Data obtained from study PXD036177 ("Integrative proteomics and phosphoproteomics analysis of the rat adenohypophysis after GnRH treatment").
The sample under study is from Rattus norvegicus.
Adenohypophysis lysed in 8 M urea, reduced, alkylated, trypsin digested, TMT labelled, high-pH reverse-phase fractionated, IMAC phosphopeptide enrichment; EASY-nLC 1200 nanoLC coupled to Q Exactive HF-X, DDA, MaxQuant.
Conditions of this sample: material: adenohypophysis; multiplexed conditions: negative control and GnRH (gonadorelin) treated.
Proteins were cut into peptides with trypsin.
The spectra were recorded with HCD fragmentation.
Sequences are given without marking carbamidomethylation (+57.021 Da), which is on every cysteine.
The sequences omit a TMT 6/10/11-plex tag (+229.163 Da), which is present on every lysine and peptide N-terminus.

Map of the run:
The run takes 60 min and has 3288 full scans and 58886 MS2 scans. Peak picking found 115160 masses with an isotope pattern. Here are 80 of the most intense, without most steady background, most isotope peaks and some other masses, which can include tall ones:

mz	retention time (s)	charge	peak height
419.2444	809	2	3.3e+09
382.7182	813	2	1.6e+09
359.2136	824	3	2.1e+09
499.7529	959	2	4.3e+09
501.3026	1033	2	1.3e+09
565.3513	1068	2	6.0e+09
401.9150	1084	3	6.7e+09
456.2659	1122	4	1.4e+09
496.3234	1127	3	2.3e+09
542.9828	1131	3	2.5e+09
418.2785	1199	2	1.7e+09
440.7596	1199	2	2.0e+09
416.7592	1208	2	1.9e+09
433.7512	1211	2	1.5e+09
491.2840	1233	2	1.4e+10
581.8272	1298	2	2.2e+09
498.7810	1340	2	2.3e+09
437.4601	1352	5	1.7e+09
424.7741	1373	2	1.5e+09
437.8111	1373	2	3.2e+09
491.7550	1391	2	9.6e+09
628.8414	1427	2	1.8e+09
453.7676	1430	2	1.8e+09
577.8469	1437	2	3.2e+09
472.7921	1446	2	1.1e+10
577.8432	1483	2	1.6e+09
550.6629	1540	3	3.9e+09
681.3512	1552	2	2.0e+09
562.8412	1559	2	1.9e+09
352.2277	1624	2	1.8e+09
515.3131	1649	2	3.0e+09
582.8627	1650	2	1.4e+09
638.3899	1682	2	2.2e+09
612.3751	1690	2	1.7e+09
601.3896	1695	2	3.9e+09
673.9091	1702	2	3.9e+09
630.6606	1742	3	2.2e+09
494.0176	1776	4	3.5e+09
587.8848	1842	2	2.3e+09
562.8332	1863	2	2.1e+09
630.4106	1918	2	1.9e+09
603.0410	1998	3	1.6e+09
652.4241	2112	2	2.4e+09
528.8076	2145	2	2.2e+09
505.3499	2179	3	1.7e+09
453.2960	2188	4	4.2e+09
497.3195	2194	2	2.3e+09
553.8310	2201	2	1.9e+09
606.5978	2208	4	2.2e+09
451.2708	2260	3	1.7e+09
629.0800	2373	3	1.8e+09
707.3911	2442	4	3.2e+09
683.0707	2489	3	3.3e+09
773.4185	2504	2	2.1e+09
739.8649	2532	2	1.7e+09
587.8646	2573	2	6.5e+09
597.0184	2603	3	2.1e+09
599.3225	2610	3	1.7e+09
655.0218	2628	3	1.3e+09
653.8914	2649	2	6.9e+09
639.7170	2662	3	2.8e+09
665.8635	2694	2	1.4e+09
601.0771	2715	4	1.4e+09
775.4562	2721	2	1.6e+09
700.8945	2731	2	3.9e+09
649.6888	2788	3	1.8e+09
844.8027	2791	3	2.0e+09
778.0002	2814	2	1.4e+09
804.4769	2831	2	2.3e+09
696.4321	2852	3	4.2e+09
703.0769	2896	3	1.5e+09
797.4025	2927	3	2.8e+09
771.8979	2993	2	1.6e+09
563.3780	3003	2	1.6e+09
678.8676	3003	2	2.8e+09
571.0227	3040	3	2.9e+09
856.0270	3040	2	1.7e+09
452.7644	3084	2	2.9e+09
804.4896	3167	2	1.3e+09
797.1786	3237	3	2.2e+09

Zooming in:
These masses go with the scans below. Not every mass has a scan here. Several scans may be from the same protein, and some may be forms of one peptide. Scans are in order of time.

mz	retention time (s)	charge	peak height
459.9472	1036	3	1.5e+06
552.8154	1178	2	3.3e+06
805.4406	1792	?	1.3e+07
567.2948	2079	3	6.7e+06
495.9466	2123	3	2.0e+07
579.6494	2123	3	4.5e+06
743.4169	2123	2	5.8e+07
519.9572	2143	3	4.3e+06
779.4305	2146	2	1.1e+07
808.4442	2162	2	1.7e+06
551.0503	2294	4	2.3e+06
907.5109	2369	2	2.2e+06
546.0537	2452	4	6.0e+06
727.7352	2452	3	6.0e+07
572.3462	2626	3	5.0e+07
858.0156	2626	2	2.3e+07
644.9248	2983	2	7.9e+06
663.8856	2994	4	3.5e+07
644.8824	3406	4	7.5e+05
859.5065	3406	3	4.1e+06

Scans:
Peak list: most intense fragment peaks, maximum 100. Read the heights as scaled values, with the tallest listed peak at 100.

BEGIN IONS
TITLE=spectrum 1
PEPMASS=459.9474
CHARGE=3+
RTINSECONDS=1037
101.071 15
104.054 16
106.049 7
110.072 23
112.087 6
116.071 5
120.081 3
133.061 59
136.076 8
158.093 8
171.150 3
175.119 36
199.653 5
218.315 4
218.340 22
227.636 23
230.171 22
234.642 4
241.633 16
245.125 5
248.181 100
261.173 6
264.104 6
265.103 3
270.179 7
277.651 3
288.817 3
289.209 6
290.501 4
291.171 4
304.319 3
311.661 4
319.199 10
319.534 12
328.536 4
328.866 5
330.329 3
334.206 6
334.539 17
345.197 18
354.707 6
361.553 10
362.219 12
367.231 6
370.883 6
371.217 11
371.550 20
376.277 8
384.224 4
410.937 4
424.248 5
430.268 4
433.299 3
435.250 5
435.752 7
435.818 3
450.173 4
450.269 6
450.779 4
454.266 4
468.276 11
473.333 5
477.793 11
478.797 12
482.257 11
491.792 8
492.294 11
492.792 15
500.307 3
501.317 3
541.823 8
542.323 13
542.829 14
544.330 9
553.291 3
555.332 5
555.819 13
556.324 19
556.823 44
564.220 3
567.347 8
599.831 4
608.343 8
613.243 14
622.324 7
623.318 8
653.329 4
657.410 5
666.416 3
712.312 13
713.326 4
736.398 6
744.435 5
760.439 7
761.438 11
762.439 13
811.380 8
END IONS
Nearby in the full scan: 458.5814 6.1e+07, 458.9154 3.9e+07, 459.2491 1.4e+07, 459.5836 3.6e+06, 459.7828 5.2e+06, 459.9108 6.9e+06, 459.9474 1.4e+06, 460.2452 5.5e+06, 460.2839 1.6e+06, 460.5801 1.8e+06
Likeliest peptide: unknown
Seems to contain ions of: HTVVVYCDR, charge 3, m/z 459.91; its peaks: y1 175.12, y3 450.17, b2 468.28, b3 567.35, y4 613.24, b4 666.42, y5 712.31, y6 811.38

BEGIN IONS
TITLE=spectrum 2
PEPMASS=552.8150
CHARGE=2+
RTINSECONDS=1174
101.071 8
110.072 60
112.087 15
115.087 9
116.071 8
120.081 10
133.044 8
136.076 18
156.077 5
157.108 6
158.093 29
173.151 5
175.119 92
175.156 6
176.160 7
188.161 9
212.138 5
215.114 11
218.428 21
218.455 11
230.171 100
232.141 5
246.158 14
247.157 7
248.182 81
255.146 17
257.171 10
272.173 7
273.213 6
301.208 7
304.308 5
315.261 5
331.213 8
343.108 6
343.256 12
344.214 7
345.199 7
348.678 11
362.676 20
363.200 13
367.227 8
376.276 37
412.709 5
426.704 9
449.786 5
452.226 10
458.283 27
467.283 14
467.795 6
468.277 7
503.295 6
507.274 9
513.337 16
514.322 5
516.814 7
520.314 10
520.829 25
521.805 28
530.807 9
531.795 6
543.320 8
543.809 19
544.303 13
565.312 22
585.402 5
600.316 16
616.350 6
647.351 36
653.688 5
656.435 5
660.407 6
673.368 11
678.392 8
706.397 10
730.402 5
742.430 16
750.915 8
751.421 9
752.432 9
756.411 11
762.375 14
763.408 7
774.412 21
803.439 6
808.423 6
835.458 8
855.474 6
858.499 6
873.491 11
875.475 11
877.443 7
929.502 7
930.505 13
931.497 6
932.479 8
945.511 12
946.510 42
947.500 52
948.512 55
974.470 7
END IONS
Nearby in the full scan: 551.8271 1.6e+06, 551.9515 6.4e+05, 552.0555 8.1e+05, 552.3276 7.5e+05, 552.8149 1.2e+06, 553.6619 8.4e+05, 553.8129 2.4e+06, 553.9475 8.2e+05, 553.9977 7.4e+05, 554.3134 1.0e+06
Likeliest peptide: LDSAGTVGR
Reliability: 0.99
Fragment annotation: [(175.12, "y1"), (232.14, "y2"), (331.21, "y3"), (647.35, "y7"), (762.38, "y8"), (343.26, "b1"), (458.28, "b2"), (616.35, "b4"), (673.37, "b5"), (774.41, "b6"), (873.49, "b7"), (930.51, "b8"), (157.11, "y1-H2O"), (158.09, "y1-NH3"), (215.11, "y2-NH3"), (756.41, "b6-H2O"), (855.47, "b7-H2O"), (315.26, "a1"), (543.81, "precursor-H2O++"), (544.30, "precursor-NH3++"), (112.09, "R-NH3 immonium"), (230.17, "intact tag")]

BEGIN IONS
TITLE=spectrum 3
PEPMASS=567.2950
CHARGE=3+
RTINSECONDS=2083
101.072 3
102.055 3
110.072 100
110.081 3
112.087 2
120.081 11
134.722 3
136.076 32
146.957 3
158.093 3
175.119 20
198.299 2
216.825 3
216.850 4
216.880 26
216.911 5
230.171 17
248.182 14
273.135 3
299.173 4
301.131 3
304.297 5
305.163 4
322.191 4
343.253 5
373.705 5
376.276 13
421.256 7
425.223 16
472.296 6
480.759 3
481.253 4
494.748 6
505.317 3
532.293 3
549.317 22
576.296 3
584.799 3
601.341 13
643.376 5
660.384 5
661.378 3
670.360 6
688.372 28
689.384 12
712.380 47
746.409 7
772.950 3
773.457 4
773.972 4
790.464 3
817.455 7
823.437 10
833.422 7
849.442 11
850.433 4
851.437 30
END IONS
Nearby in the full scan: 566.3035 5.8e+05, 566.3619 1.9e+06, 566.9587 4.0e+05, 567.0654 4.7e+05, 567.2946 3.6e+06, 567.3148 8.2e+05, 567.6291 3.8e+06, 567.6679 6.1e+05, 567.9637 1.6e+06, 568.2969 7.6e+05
Likeliest peptide: LEESYHYQVFR
Reliability: 0.99
Fragment annotation: [(175.12, "y1"), (322.19, "y2"), (421.26, "y3"), (549.32, "y4"), (712.38, "y5"), (849.44, "y6"), (425.22, "y6++"), (343.25, "b1"), (472.30, "b2"), (601.34, "b3"), (688.37, "b4"), (851.44, "b5"), (494.75, "b6++"), (158.09, "y1-NH3"), (305.16, "y2-NH3"), (532.29, "y4-NH3"), (670.36, "b4-H2O"), (833.42, "b5-H2O"), (823.44, "a5"), (850.43, "precursor++"), (273.14, "internal-YH-CO"), (301.13, "internal-YH"), (101.07, "Q immonium"), (102.06, "E immonium"), (110.07, "H immonium"), (112.09, "R-NH3 immonium"), (120.08, "F immonium"), (136.08, "Y immonium"), (230.17, "intact tag")]

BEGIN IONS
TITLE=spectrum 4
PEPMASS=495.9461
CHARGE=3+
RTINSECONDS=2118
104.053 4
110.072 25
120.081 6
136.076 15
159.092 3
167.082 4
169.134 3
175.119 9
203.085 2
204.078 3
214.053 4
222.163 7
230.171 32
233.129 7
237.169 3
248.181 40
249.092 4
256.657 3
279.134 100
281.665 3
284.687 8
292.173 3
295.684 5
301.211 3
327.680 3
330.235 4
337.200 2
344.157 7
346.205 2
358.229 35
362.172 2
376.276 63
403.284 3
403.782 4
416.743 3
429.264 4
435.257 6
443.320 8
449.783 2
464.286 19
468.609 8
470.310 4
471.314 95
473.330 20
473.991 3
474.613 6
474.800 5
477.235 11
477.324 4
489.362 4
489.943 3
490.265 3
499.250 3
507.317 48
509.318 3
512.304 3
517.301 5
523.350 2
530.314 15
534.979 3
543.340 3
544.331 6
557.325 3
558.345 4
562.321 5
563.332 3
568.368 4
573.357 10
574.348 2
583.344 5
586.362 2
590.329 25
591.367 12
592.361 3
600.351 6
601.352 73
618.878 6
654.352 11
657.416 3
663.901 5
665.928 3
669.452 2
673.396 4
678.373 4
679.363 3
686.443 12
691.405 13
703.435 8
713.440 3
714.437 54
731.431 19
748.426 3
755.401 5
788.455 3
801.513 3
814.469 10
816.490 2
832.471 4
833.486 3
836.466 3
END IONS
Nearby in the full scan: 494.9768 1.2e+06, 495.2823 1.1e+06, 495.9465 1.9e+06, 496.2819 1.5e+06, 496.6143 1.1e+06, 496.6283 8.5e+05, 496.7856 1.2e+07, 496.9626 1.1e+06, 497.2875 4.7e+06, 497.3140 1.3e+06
Likeliest peptide: QIPYTM[Oxidation]MK
Reliability: 0.99
Fragment annotation: [(376.28, "y1"), (507.32, "y2"), (654.35, "y3"), (327.68, "y3++"), (755.40, "y4"), (358.23, "b1"), (471.31, "b2"), (568.37, "b3"), (731.43, "b4"), (832.47, "b5"), (691.41, "y4-CH4SO"), (814.47, "b5-H2O"), (330.24, "a1"), (443.32, "a2"), (703.44, "a4"), (474.61, "precursor-CH4SO+++"), (489.94, "precursor-H2O+++"), (490.27, "precursor-NH3+++"), (362.17, "internal-PYT"), (104.05, "M immonium"), (136.08, "Y immonium"), (230.17, "intact tag")]

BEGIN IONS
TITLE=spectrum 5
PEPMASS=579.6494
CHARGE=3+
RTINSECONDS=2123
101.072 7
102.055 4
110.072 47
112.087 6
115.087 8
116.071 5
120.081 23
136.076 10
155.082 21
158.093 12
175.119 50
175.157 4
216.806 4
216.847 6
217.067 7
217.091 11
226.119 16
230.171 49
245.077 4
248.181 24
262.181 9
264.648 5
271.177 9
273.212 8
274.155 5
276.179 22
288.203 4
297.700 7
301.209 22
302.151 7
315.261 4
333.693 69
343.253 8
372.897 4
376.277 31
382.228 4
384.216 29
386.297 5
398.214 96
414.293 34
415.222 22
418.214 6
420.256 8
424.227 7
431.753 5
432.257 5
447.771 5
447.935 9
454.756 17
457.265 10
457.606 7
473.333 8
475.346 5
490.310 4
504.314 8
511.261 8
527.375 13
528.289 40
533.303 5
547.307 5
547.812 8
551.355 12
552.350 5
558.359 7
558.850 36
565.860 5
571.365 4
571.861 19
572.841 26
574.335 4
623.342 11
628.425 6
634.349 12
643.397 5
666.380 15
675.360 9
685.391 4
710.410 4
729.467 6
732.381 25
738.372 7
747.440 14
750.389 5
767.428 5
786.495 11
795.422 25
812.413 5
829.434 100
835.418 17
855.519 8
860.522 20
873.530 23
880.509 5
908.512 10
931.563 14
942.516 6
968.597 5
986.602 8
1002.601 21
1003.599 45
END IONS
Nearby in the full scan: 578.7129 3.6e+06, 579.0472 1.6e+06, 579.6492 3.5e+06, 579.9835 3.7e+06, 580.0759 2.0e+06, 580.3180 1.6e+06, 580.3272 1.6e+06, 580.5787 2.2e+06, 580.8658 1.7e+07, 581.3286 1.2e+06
Likeliest peptide: LAHDELPGFPQQR
Reliability: 0.99
Fragment annotation: [(175.12, "y1"), (528.29, "y4"), (264.65, "y4++"), (675.36, "y5"), (732.38, "y6"), (829.43, "y7"), (415.22, "y7++"), (942.52, "y8"), (343.25, "b1"), (414.29, "b2"), (551.36, "b3"), (276.18, "b3++"), (666.38, "b4"), (333.69, "b4++"), (795.42, "b5"), (398.21, "b5++"), (908.51, "b6"), (454.76, "b6++"), (158.09, "y1-NH3"), (511.26, "y4-NH3"), (812.41, "y7-NH3"), (315.26, "a1"), (386.30, "a2"), (767.43, "a5"), (880.51, "a6"), (155.08, "internal-PG"), (226.12, "internal-PQ"), (245.08, "internal-DE"), (302.15, "internal-PGF"), (101.07, "Q immonium"), (102.06, "E immonium"), (110.07, "H immonium"), (112.09, "R-NH3 immonium"), (120.08, "F immonium"), (230.17, "intact tag")]

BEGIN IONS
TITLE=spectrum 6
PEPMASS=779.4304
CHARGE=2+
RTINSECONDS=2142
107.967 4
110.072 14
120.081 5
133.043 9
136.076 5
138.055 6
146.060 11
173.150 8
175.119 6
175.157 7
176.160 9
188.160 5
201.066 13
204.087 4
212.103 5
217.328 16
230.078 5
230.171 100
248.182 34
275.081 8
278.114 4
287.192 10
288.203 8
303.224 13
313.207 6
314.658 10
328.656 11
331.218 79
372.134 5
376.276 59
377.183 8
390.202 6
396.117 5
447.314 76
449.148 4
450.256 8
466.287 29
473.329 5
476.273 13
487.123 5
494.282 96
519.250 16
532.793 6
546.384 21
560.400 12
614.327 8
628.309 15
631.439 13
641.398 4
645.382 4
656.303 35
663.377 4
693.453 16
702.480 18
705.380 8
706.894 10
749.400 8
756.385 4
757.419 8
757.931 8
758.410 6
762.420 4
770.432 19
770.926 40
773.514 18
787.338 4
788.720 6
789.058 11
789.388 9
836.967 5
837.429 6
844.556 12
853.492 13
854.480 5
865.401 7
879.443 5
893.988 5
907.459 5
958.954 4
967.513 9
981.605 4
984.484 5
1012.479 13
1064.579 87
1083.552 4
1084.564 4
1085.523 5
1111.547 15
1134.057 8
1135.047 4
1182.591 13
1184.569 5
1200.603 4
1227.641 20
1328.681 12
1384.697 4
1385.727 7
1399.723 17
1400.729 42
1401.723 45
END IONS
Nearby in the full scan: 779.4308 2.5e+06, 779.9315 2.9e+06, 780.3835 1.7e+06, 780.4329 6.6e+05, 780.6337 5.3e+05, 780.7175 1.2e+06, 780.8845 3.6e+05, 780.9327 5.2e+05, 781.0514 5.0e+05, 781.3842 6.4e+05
Likeliest peptide: TYPNCFVAK
Reliability: 0.99
Fragment annotation: [(376.28, "y1"), (447.31, "y2"), (546.38, "y3"), (693.45, "y4"), (1064.58, "y7"), (532.79, "y7++"), (1227.64, "y8"), (614.33, "y8++"), (331.22, "b1"), (494.28, "b2"), (705.38, "b4"), (1012.48, "b6"), (1111.55, "b7"), (1182.59, "b8"), (476.27, "b2-H2O"), (303.22, "a1"), (466.29, "a2"), (984.48, "a6"), (1083.55, "a7"), (770.43, "precursor-H2O++"), (212.10, "internal-PN"), (275.08, "internal-NC"), (372.13, "internal-PNC"), (120.08, "F immonium"), (133.04, "C(cam) immonium"), (136.08, "Y immonium"), (230.17, "intact tag"), (1084.56, "a7 isotope")]

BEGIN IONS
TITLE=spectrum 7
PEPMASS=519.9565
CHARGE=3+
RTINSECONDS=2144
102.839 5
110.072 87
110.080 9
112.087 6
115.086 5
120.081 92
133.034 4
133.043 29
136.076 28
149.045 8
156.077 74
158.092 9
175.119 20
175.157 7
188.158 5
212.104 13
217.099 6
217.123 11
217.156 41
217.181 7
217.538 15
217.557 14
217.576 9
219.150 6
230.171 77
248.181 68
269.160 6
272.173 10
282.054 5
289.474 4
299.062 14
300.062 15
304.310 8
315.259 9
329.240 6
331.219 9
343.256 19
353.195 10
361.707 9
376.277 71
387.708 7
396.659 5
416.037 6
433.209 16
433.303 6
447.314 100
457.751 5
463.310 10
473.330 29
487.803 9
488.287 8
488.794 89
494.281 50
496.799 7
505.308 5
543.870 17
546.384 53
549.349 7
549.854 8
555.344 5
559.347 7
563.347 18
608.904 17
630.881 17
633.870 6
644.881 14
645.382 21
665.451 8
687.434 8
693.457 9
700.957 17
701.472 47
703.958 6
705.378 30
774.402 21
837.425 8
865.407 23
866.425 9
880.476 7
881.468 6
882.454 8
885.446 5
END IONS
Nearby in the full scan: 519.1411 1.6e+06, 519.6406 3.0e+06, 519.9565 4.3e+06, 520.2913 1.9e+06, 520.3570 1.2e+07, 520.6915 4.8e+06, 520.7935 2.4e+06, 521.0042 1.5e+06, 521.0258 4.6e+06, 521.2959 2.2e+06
Same neutral mass as scan 6, at another charge and at about the same time. Recurring here: scan 6's b1, b2, b4, y1, y2, y3 and y4.
Likeliest peptide: TYPNCFVAK
Reliability: 0.99
Fragment annotation: [(376.28, "y1"), (447.31, "y2"), (546.38, "y3"), (693.46, "y4"), (331.22, "b1"), (494.28, "b2"), (705.38, "b4"), (865.41, "b5"), (563.35, "a3"), (120.08, "F immonium"), (133.04, "C(cam) immonium"), (136.08, "Y immonium"), (230.17, "intact tag")]

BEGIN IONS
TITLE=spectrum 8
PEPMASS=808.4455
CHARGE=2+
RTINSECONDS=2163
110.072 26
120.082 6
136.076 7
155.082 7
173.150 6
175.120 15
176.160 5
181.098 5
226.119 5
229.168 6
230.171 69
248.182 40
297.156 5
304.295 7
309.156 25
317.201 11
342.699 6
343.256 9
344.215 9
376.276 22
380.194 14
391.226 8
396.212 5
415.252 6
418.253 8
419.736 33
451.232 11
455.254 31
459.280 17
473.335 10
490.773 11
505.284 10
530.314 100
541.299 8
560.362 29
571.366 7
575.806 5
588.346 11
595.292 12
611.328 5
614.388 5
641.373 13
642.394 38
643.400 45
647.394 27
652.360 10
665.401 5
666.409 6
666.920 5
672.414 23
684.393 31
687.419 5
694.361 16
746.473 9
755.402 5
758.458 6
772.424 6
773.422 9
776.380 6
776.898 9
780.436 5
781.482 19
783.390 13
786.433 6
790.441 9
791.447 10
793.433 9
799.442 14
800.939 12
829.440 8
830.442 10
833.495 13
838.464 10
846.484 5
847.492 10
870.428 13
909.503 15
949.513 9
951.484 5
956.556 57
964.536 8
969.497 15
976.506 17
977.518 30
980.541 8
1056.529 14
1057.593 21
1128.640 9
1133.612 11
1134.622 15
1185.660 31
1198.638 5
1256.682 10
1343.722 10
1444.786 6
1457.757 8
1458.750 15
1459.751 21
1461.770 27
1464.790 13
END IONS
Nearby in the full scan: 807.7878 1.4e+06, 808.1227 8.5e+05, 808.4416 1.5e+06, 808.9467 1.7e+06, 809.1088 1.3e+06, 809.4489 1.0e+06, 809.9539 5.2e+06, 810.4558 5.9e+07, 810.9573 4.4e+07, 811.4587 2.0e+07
Likeliest peptide: STSFMSVSPSK
Reliability: 0.99
Fragment annotation: [(376.28, "y1"), (560.36, "y3"), (647.39, "y4"), (746.47, "y5"), (833.50, "y6"), (964.54, "y7"), (1198.64, "y9"), (317.20, "b1"), (418.25, "b2"), (505.28, "b3"), (652.36, "b4"), (783.39, "b5"), (870.43, "b6"), (969.50, "b7"), (1056.53, "b8"), (951.48, "b7-H2O"), (755.40, "a5"), (799.44, "precursor-H2O++"), (120.08, "F immonium"), (230.17, "intact tag")]

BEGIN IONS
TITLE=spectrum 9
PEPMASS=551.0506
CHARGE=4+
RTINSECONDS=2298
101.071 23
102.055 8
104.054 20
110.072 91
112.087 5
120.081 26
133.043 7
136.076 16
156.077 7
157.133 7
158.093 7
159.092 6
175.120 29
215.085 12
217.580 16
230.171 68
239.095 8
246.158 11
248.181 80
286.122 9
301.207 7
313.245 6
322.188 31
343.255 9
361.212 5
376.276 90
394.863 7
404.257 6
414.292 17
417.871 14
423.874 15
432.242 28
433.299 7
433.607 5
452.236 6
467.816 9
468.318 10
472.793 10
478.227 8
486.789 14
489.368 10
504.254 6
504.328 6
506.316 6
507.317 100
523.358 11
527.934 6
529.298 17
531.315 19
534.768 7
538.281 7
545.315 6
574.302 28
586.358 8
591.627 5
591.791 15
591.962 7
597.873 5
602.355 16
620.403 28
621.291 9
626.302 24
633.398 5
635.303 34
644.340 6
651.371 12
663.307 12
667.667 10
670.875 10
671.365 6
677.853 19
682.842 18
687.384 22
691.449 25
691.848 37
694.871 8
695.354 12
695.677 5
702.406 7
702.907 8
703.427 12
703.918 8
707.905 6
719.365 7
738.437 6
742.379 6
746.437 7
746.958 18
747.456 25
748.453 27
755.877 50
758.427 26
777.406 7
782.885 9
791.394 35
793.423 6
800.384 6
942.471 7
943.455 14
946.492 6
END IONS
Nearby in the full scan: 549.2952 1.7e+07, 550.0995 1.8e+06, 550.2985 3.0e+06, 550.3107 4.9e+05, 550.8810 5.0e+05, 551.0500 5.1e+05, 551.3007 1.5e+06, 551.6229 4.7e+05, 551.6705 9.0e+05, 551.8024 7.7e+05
Likeliest peptide: SDDRDHLNSLQALMK
Reliability: 0.99
Fragment annotation: [(376.28, "y1"), (507.32, "y2"), (620.40, "y3"), (478.23, "b6++"), (534.77, "b7++"), (591.79, "b8++"), (394.86, "b8+++"), (635.30, "b9++"), (423.87, "b9+++"), (691.85, "b10++"), (755.88, "b11++"), (504.25, "b11+++"), (791.39, "b12++"), (527.93, "b12+++"), (626.30, "b9-H2O++"), (682.84, "b10-H2O++"), (782.89, "b12-NH3++"), (101.07, "Q immonium"), (104.05, "M immonium"), (110.07, "H immonium"), (112.09, "R-NH3 immonium"), (230.17, "intact tag")]

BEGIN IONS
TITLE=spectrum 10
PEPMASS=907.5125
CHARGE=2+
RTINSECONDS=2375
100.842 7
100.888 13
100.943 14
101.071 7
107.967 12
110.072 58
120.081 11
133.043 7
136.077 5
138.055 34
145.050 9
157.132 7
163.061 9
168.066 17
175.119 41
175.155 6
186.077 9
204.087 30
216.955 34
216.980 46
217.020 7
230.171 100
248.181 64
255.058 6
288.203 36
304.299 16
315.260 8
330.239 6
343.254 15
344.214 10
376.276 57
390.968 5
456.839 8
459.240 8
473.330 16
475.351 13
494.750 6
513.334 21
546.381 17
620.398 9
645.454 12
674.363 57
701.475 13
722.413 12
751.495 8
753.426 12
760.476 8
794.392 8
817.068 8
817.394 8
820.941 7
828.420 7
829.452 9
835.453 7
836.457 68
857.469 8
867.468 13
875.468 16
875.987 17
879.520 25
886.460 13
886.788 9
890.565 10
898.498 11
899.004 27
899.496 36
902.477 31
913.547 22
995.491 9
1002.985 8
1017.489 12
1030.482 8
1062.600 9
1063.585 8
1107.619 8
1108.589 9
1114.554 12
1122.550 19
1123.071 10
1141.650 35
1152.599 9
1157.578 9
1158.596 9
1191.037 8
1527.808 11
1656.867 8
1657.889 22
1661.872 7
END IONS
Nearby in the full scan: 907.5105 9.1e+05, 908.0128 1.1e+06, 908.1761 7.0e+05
Likeliest peptide: unassigned

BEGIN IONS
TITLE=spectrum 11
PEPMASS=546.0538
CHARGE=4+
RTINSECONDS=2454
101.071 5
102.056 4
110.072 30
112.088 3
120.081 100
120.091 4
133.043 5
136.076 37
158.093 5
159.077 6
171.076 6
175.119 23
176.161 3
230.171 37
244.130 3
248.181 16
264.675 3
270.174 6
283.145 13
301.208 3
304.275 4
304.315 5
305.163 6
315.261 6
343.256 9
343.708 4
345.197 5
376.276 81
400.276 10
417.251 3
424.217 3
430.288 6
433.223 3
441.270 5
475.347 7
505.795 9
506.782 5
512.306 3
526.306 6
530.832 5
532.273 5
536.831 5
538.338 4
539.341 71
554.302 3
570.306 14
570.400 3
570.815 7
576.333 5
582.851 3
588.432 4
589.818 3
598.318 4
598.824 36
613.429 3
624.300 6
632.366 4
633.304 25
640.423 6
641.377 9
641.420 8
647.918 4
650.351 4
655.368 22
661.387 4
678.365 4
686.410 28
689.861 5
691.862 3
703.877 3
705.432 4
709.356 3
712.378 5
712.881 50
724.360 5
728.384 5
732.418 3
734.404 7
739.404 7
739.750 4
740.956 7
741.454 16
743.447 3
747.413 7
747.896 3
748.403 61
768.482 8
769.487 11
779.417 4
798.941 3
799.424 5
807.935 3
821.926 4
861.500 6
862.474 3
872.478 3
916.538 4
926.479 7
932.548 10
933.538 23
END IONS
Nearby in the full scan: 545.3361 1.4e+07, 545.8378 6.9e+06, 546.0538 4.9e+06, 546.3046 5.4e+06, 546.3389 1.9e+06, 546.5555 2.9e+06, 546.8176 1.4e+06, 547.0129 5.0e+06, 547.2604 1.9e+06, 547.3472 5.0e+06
Likeliest peptide: MYKEEGLN[Deamidated]AFYK
Reliability: 0.99
Fragment annotation: [(376.28, "y1"), (539.34, "y2"), (270.17, "y2++"), (686.41, "y3"), (343.71, "y3++"), (872.48, "y5"), (441.27, "b3++"), (505.80, "b4++"), (598.82, "b6++"), (655.37, "b7++"), (712.88, "b8++"), (748.40, "b9++"), (821.93, "b10++"), (589.82, "b6-H2O++"), (703.88, "b8-H2O++"), (779.42, "internal-YKEE"), (102.06, "E immonium"), (120.08, "F immonium"), (136.08, "Y immonium"), (230.17, "intact tag")]

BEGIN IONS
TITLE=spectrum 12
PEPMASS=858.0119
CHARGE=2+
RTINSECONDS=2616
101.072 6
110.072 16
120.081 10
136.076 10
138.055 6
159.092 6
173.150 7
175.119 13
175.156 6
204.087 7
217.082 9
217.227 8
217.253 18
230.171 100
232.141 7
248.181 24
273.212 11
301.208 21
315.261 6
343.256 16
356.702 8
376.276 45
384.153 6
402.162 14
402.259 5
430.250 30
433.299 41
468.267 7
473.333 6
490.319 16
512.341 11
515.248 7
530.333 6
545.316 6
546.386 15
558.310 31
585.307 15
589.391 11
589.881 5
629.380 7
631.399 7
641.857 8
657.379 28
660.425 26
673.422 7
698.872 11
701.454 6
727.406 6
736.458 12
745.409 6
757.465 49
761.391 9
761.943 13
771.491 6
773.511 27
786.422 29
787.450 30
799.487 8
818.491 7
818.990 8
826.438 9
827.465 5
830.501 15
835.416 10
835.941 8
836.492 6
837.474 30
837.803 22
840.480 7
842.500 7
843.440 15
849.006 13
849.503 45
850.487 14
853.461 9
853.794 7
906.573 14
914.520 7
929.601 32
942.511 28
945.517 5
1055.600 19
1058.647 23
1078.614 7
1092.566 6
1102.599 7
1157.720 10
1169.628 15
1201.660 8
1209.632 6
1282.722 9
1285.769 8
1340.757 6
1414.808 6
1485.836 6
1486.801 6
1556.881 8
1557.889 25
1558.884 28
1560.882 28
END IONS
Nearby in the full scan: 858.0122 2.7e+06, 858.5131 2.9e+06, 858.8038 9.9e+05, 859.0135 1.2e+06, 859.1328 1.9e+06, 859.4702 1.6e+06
Likeliest peptide: AEQVEGVINLGK
Reliability: 0.99
Fragment annotation: [(376.28, "y1"), (433.30, "y2"), (546.39, "y3"), (660.43, "y4"), (773.51, "y5"), (929.60, "y7"), (1058.65, "y8"), (1157.72, "y9"), (1285.77, "y10"), (1414.81, "y11"), (301.21, "b1"), (430.25, "b2"), (558.31, "b3"), (657.38, "b4"), (786.42, "b5"), (843.44, "b6"), (942.51, "b7"), (1055.60, "b8"), (1282.72, "b10"), (273.21, "a1"), (402.26, "a2"), (629.38, "a4"), (914.52, "a7"), (849.01, "precursor-H2O++"), (849.50, "precursor-NH3++"), (101.07, "Q immonium"), (230.17, "intact tag")]

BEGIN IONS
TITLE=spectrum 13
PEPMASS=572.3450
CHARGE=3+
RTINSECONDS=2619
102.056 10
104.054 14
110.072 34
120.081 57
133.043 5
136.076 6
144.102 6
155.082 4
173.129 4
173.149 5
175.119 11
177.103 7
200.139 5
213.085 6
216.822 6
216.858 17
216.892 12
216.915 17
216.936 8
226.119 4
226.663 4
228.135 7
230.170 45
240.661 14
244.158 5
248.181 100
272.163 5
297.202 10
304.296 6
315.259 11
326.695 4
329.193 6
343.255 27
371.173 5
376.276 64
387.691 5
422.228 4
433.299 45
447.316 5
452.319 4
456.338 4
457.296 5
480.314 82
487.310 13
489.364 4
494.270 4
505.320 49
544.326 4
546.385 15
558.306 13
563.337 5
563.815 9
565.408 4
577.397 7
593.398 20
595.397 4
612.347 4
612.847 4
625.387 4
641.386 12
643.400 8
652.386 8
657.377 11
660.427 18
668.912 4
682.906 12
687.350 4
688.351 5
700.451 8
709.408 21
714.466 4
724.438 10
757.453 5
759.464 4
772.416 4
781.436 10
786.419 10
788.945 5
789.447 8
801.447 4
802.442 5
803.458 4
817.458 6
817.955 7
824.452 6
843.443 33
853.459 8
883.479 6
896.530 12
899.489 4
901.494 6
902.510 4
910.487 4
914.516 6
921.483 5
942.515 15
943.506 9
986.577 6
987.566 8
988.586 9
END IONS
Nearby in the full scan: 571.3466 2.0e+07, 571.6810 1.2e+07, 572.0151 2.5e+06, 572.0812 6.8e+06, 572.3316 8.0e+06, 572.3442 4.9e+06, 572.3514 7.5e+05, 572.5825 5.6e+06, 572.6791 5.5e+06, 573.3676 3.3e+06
The same neutral mass as scan 12, in a different charge state and at about the same time. Recurring here: scan 12's b4, b5, b6, b7, y1, y2, y3 and y4.
Likeliest peptide: AEQVEGVINLGK
Reliability: 0.99
Fragment annotation: [(376.28, "y1"), (433.30, "y2"), (546.39, "y3"), (660.43, "y4"), (643.40, "y10++"), (558.31, "b3"), (657.38, "b4"), (786.42, "b5"), (843.44, "b6"), (942.52, "b7"), (914.52, "a7"), (102.06, "E immonium"), (230.17, "intact tag")]

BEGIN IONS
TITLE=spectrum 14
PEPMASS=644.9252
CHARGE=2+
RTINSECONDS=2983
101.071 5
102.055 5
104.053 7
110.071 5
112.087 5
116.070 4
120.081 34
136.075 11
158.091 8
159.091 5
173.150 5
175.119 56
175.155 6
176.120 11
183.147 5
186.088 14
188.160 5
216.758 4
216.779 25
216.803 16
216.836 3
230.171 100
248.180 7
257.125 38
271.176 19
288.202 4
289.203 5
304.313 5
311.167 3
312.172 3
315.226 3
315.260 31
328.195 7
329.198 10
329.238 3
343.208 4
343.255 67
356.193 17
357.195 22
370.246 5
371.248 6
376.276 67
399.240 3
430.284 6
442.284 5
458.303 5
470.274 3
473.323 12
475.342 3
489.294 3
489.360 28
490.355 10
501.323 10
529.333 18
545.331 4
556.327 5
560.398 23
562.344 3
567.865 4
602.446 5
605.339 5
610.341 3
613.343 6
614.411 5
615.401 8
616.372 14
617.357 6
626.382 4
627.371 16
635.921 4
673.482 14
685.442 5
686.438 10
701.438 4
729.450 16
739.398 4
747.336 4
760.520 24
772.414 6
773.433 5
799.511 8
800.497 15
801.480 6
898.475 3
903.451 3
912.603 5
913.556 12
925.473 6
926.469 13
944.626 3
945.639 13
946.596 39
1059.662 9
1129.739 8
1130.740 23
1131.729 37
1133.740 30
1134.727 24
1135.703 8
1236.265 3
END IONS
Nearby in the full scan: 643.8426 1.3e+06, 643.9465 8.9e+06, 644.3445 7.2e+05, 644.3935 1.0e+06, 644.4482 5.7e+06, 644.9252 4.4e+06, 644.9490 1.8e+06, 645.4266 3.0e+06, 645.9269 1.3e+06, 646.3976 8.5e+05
Likeliest peptide: LWSLALK
Reliability: 0.99
Fragment annotation: [(376.28, "y1"), (489.36, "y2"), (560.40, "y3"), (673.48, "y4"), (760.52, "y5"), (946.60, "y6"), (343.26, "b1"), (529.33, "b2"), (616.37, "b3"), (729.45, "b4"), (800.50, "b5"), (315.26, "a1"), (635.92, "precursor-H2O++"), (159.09, "W immonium"), (230.17, "intact tag")]

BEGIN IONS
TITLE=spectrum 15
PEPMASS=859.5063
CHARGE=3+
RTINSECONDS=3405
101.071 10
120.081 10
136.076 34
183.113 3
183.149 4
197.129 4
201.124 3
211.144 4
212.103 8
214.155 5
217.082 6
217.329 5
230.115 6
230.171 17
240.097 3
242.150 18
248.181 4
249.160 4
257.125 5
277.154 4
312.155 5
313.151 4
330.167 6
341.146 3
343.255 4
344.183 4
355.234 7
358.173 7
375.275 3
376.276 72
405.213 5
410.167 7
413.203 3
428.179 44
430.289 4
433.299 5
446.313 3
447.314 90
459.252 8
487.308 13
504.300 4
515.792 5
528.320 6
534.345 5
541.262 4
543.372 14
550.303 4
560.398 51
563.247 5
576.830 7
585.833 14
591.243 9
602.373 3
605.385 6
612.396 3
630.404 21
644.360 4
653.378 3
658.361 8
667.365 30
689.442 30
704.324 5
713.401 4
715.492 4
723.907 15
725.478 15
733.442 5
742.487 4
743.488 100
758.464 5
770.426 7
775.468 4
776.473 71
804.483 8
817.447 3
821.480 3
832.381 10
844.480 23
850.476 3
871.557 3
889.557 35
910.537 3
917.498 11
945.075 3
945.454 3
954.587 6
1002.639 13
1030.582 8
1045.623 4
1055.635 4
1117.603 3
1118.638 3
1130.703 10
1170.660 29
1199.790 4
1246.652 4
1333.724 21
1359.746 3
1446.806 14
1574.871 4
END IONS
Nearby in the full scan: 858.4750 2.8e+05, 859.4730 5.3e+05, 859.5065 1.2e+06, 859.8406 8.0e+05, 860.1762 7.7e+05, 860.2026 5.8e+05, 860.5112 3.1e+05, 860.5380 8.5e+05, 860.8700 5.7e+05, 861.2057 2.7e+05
Likeliest peptide: SLLSLPNTDYIQLLSEIAK
Reliability: 0.99
Fragment annotation: [(376.28, "y1"), (447.31, "y2"), (560.40, "y3"), (689.44, "y4"), (776.47, "y5"), (889.56, "y6"), (1002.64, "y7"), (1130.70, "y8"), (430.29, "b2"), (543.37, "b3"), (630.40, "b4"), (743.49, "b5"), (954.59, "b7"), (1055.64, "b8"), (1170.66, "b9"), (1333.72, "b10"), (1446.81, "b11"), (1574.87, "b12"), (758.46, "y5-H2O"), (612.40, "b4-H2O"), (725.48, "b5-H2O"), (715.49, "a5"), (183.11, "internal-LS-H2O"), (183.15, "internal-LP-CO"), (201.12, "internal-LS"), (211.14, "internal-LP"), (212.10, "internal-PN"), (214.16, "internal-IQ-CO"), (217.08, "internal-TD"), (242.15, "internal-IQ"), (249.16, "internal-YI-CO"), (277.15, "internal-YI"), (312.16, "internal-LSE-H2O"), (313.15, "internal-PNT"), (330.17, "internal-LSE"), (355.23, "internal-IQL"), (405.21, "internal-YIQ"), (428.18, "internal-PNTD"), (591.24, "internal-PNTDY"), (704.32, "internal-PNTDYI"), (101.07, "Q immonium"), (136.08, "Y immonium"), (230.17, "intact tag")]

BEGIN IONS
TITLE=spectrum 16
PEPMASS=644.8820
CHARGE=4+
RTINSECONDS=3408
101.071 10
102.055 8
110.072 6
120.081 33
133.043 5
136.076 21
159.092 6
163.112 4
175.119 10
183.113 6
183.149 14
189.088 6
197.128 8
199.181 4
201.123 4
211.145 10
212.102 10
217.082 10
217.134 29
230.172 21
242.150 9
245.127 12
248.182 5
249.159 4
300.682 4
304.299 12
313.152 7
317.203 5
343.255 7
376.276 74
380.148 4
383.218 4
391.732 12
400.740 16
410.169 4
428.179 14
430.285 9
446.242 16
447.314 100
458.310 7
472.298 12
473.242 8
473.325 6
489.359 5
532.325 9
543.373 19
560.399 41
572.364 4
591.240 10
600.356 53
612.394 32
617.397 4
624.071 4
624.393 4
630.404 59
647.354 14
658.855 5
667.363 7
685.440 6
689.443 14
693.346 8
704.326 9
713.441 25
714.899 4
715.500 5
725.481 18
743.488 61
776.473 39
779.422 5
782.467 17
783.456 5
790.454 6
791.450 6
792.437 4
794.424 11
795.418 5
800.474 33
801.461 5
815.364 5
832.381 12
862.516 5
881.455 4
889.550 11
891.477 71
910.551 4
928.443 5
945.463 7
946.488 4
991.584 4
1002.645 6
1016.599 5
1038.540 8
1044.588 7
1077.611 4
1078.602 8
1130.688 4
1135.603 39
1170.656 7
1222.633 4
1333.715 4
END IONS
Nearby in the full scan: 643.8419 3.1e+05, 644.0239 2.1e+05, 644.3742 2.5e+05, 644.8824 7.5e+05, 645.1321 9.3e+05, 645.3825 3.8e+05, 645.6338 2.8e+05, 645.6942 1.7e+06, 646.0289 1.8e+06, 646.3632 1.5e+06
The same neutral mass as scan 15, at another charge and at about the same time. Shared peaks include scan 15's y1, y2, y3, y4, y5, y6, y7 and y8.
Likeliest peptide: SLLSLPNTDYIQLLSEIAK
Reliability: 0.99
Fragment annotation: [(376.28, "y1"), (447.31, "y2"), (560.40, "y3"), (689.44, "y4"), (776.47, "y5"), (889.55, "y6"), (1002.65, "y7"), (1130.69, "y8"), (317.20, "b1"), (430.29, "b2"), (543.37, "b3"), (630.40, "b4"), (743.49, "b5"), (1170.66, "b9"), (1333.72, "b10"), (612.39, "b4-H2O"), (725.48, "b5-H2O"), (313.15, "internal-PNT"), (380.15, "internal-TDY"), (428.18, "internal-PNTD"), (591.24, "internal-PNTDY"), (704.33, "internal-PNTDYI"), (101.07, "Q immonium"), (102.06, "E immonium"), (136.08, "Y immonium"), (230.17, "intact tag")]
Likely interfering peptide: LEQISPFPFDLIMR, charge 3, m/z 645.69; its peaks: y1 175.12, b2 472.30, y4 532.33, b3 600.36, y5 647.35, b4 713.44, y6 794.42, b5 800.47, y7 891.48, y8 1038.54, b7 1044.59, y9 1135.60, y10 1222.63

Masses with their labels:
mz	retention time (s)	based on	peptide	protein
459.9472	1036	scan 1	not assigned	-
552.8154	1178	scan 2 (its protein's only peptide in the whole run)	LDSAGTVGR	Wnt10a (rests on one peptide)
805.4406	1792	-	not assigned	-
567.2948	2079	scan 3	LEESYHYQVFR	Spta1
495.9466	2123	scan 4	QIPYTM[Oxidation]MK	Slc25a3
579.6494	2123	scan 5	LAHDELPGFPQQR	Spta1
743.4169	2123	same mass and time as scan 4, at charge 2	QIPYTM[Oxidation]MK	Slc25a3
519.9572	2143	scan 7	TYPNCFVAK	Deptor
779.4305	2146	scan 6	TYPNCFVAK	Deptor
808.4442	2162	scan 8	STSFMSVSPSK	Deptor
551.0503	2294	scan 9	SDDRDHLNSLQALMK	Spta1
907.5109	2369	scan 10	not assigned	-
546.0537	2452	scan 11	MYKEEGLN[Deamidated]AFYK	Slc25a3
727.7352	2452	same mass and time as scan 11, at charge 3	MYKEEGLN[Deamidated]AFYK	Slc25a3
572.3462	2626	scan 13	AEQVEGVINLGK	Spta1
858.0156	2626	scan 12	AEQVEGVINLGK	Spta1
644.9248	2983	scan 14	LWSLALK	Spta1
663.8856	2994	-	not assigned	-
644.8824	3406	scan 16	SLLSLPNTDYIQLLSEIAK	Prkra
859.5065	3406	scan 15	SLLSLPNTDYIQLLSEIAK	Prkra

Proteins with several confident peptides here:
- Scans 3, 5, 9, 12, 13 and 14: 5 peptides of Spectrin alpha chain, erythrocytic 1 (Spta1, D4A678). These scans cover residues 48-58, 247-253, 1032-1044, 1418-1432 and 1550-1561 of its 2415 residues.
- Scans 4 and 11: 2 peptides of Solute carrier family 25 member 3 (Slc25a3, P16036). These scans cover residues 201-212 and 221-228 of its 356 residues.
- Scans 6, 7 and 8: 2 peptides of DEP domain containing MTOR-interacting protein (Deptor, F1M8Y4). These scans cover residues 59-67 and 258-268 of its 426 residues.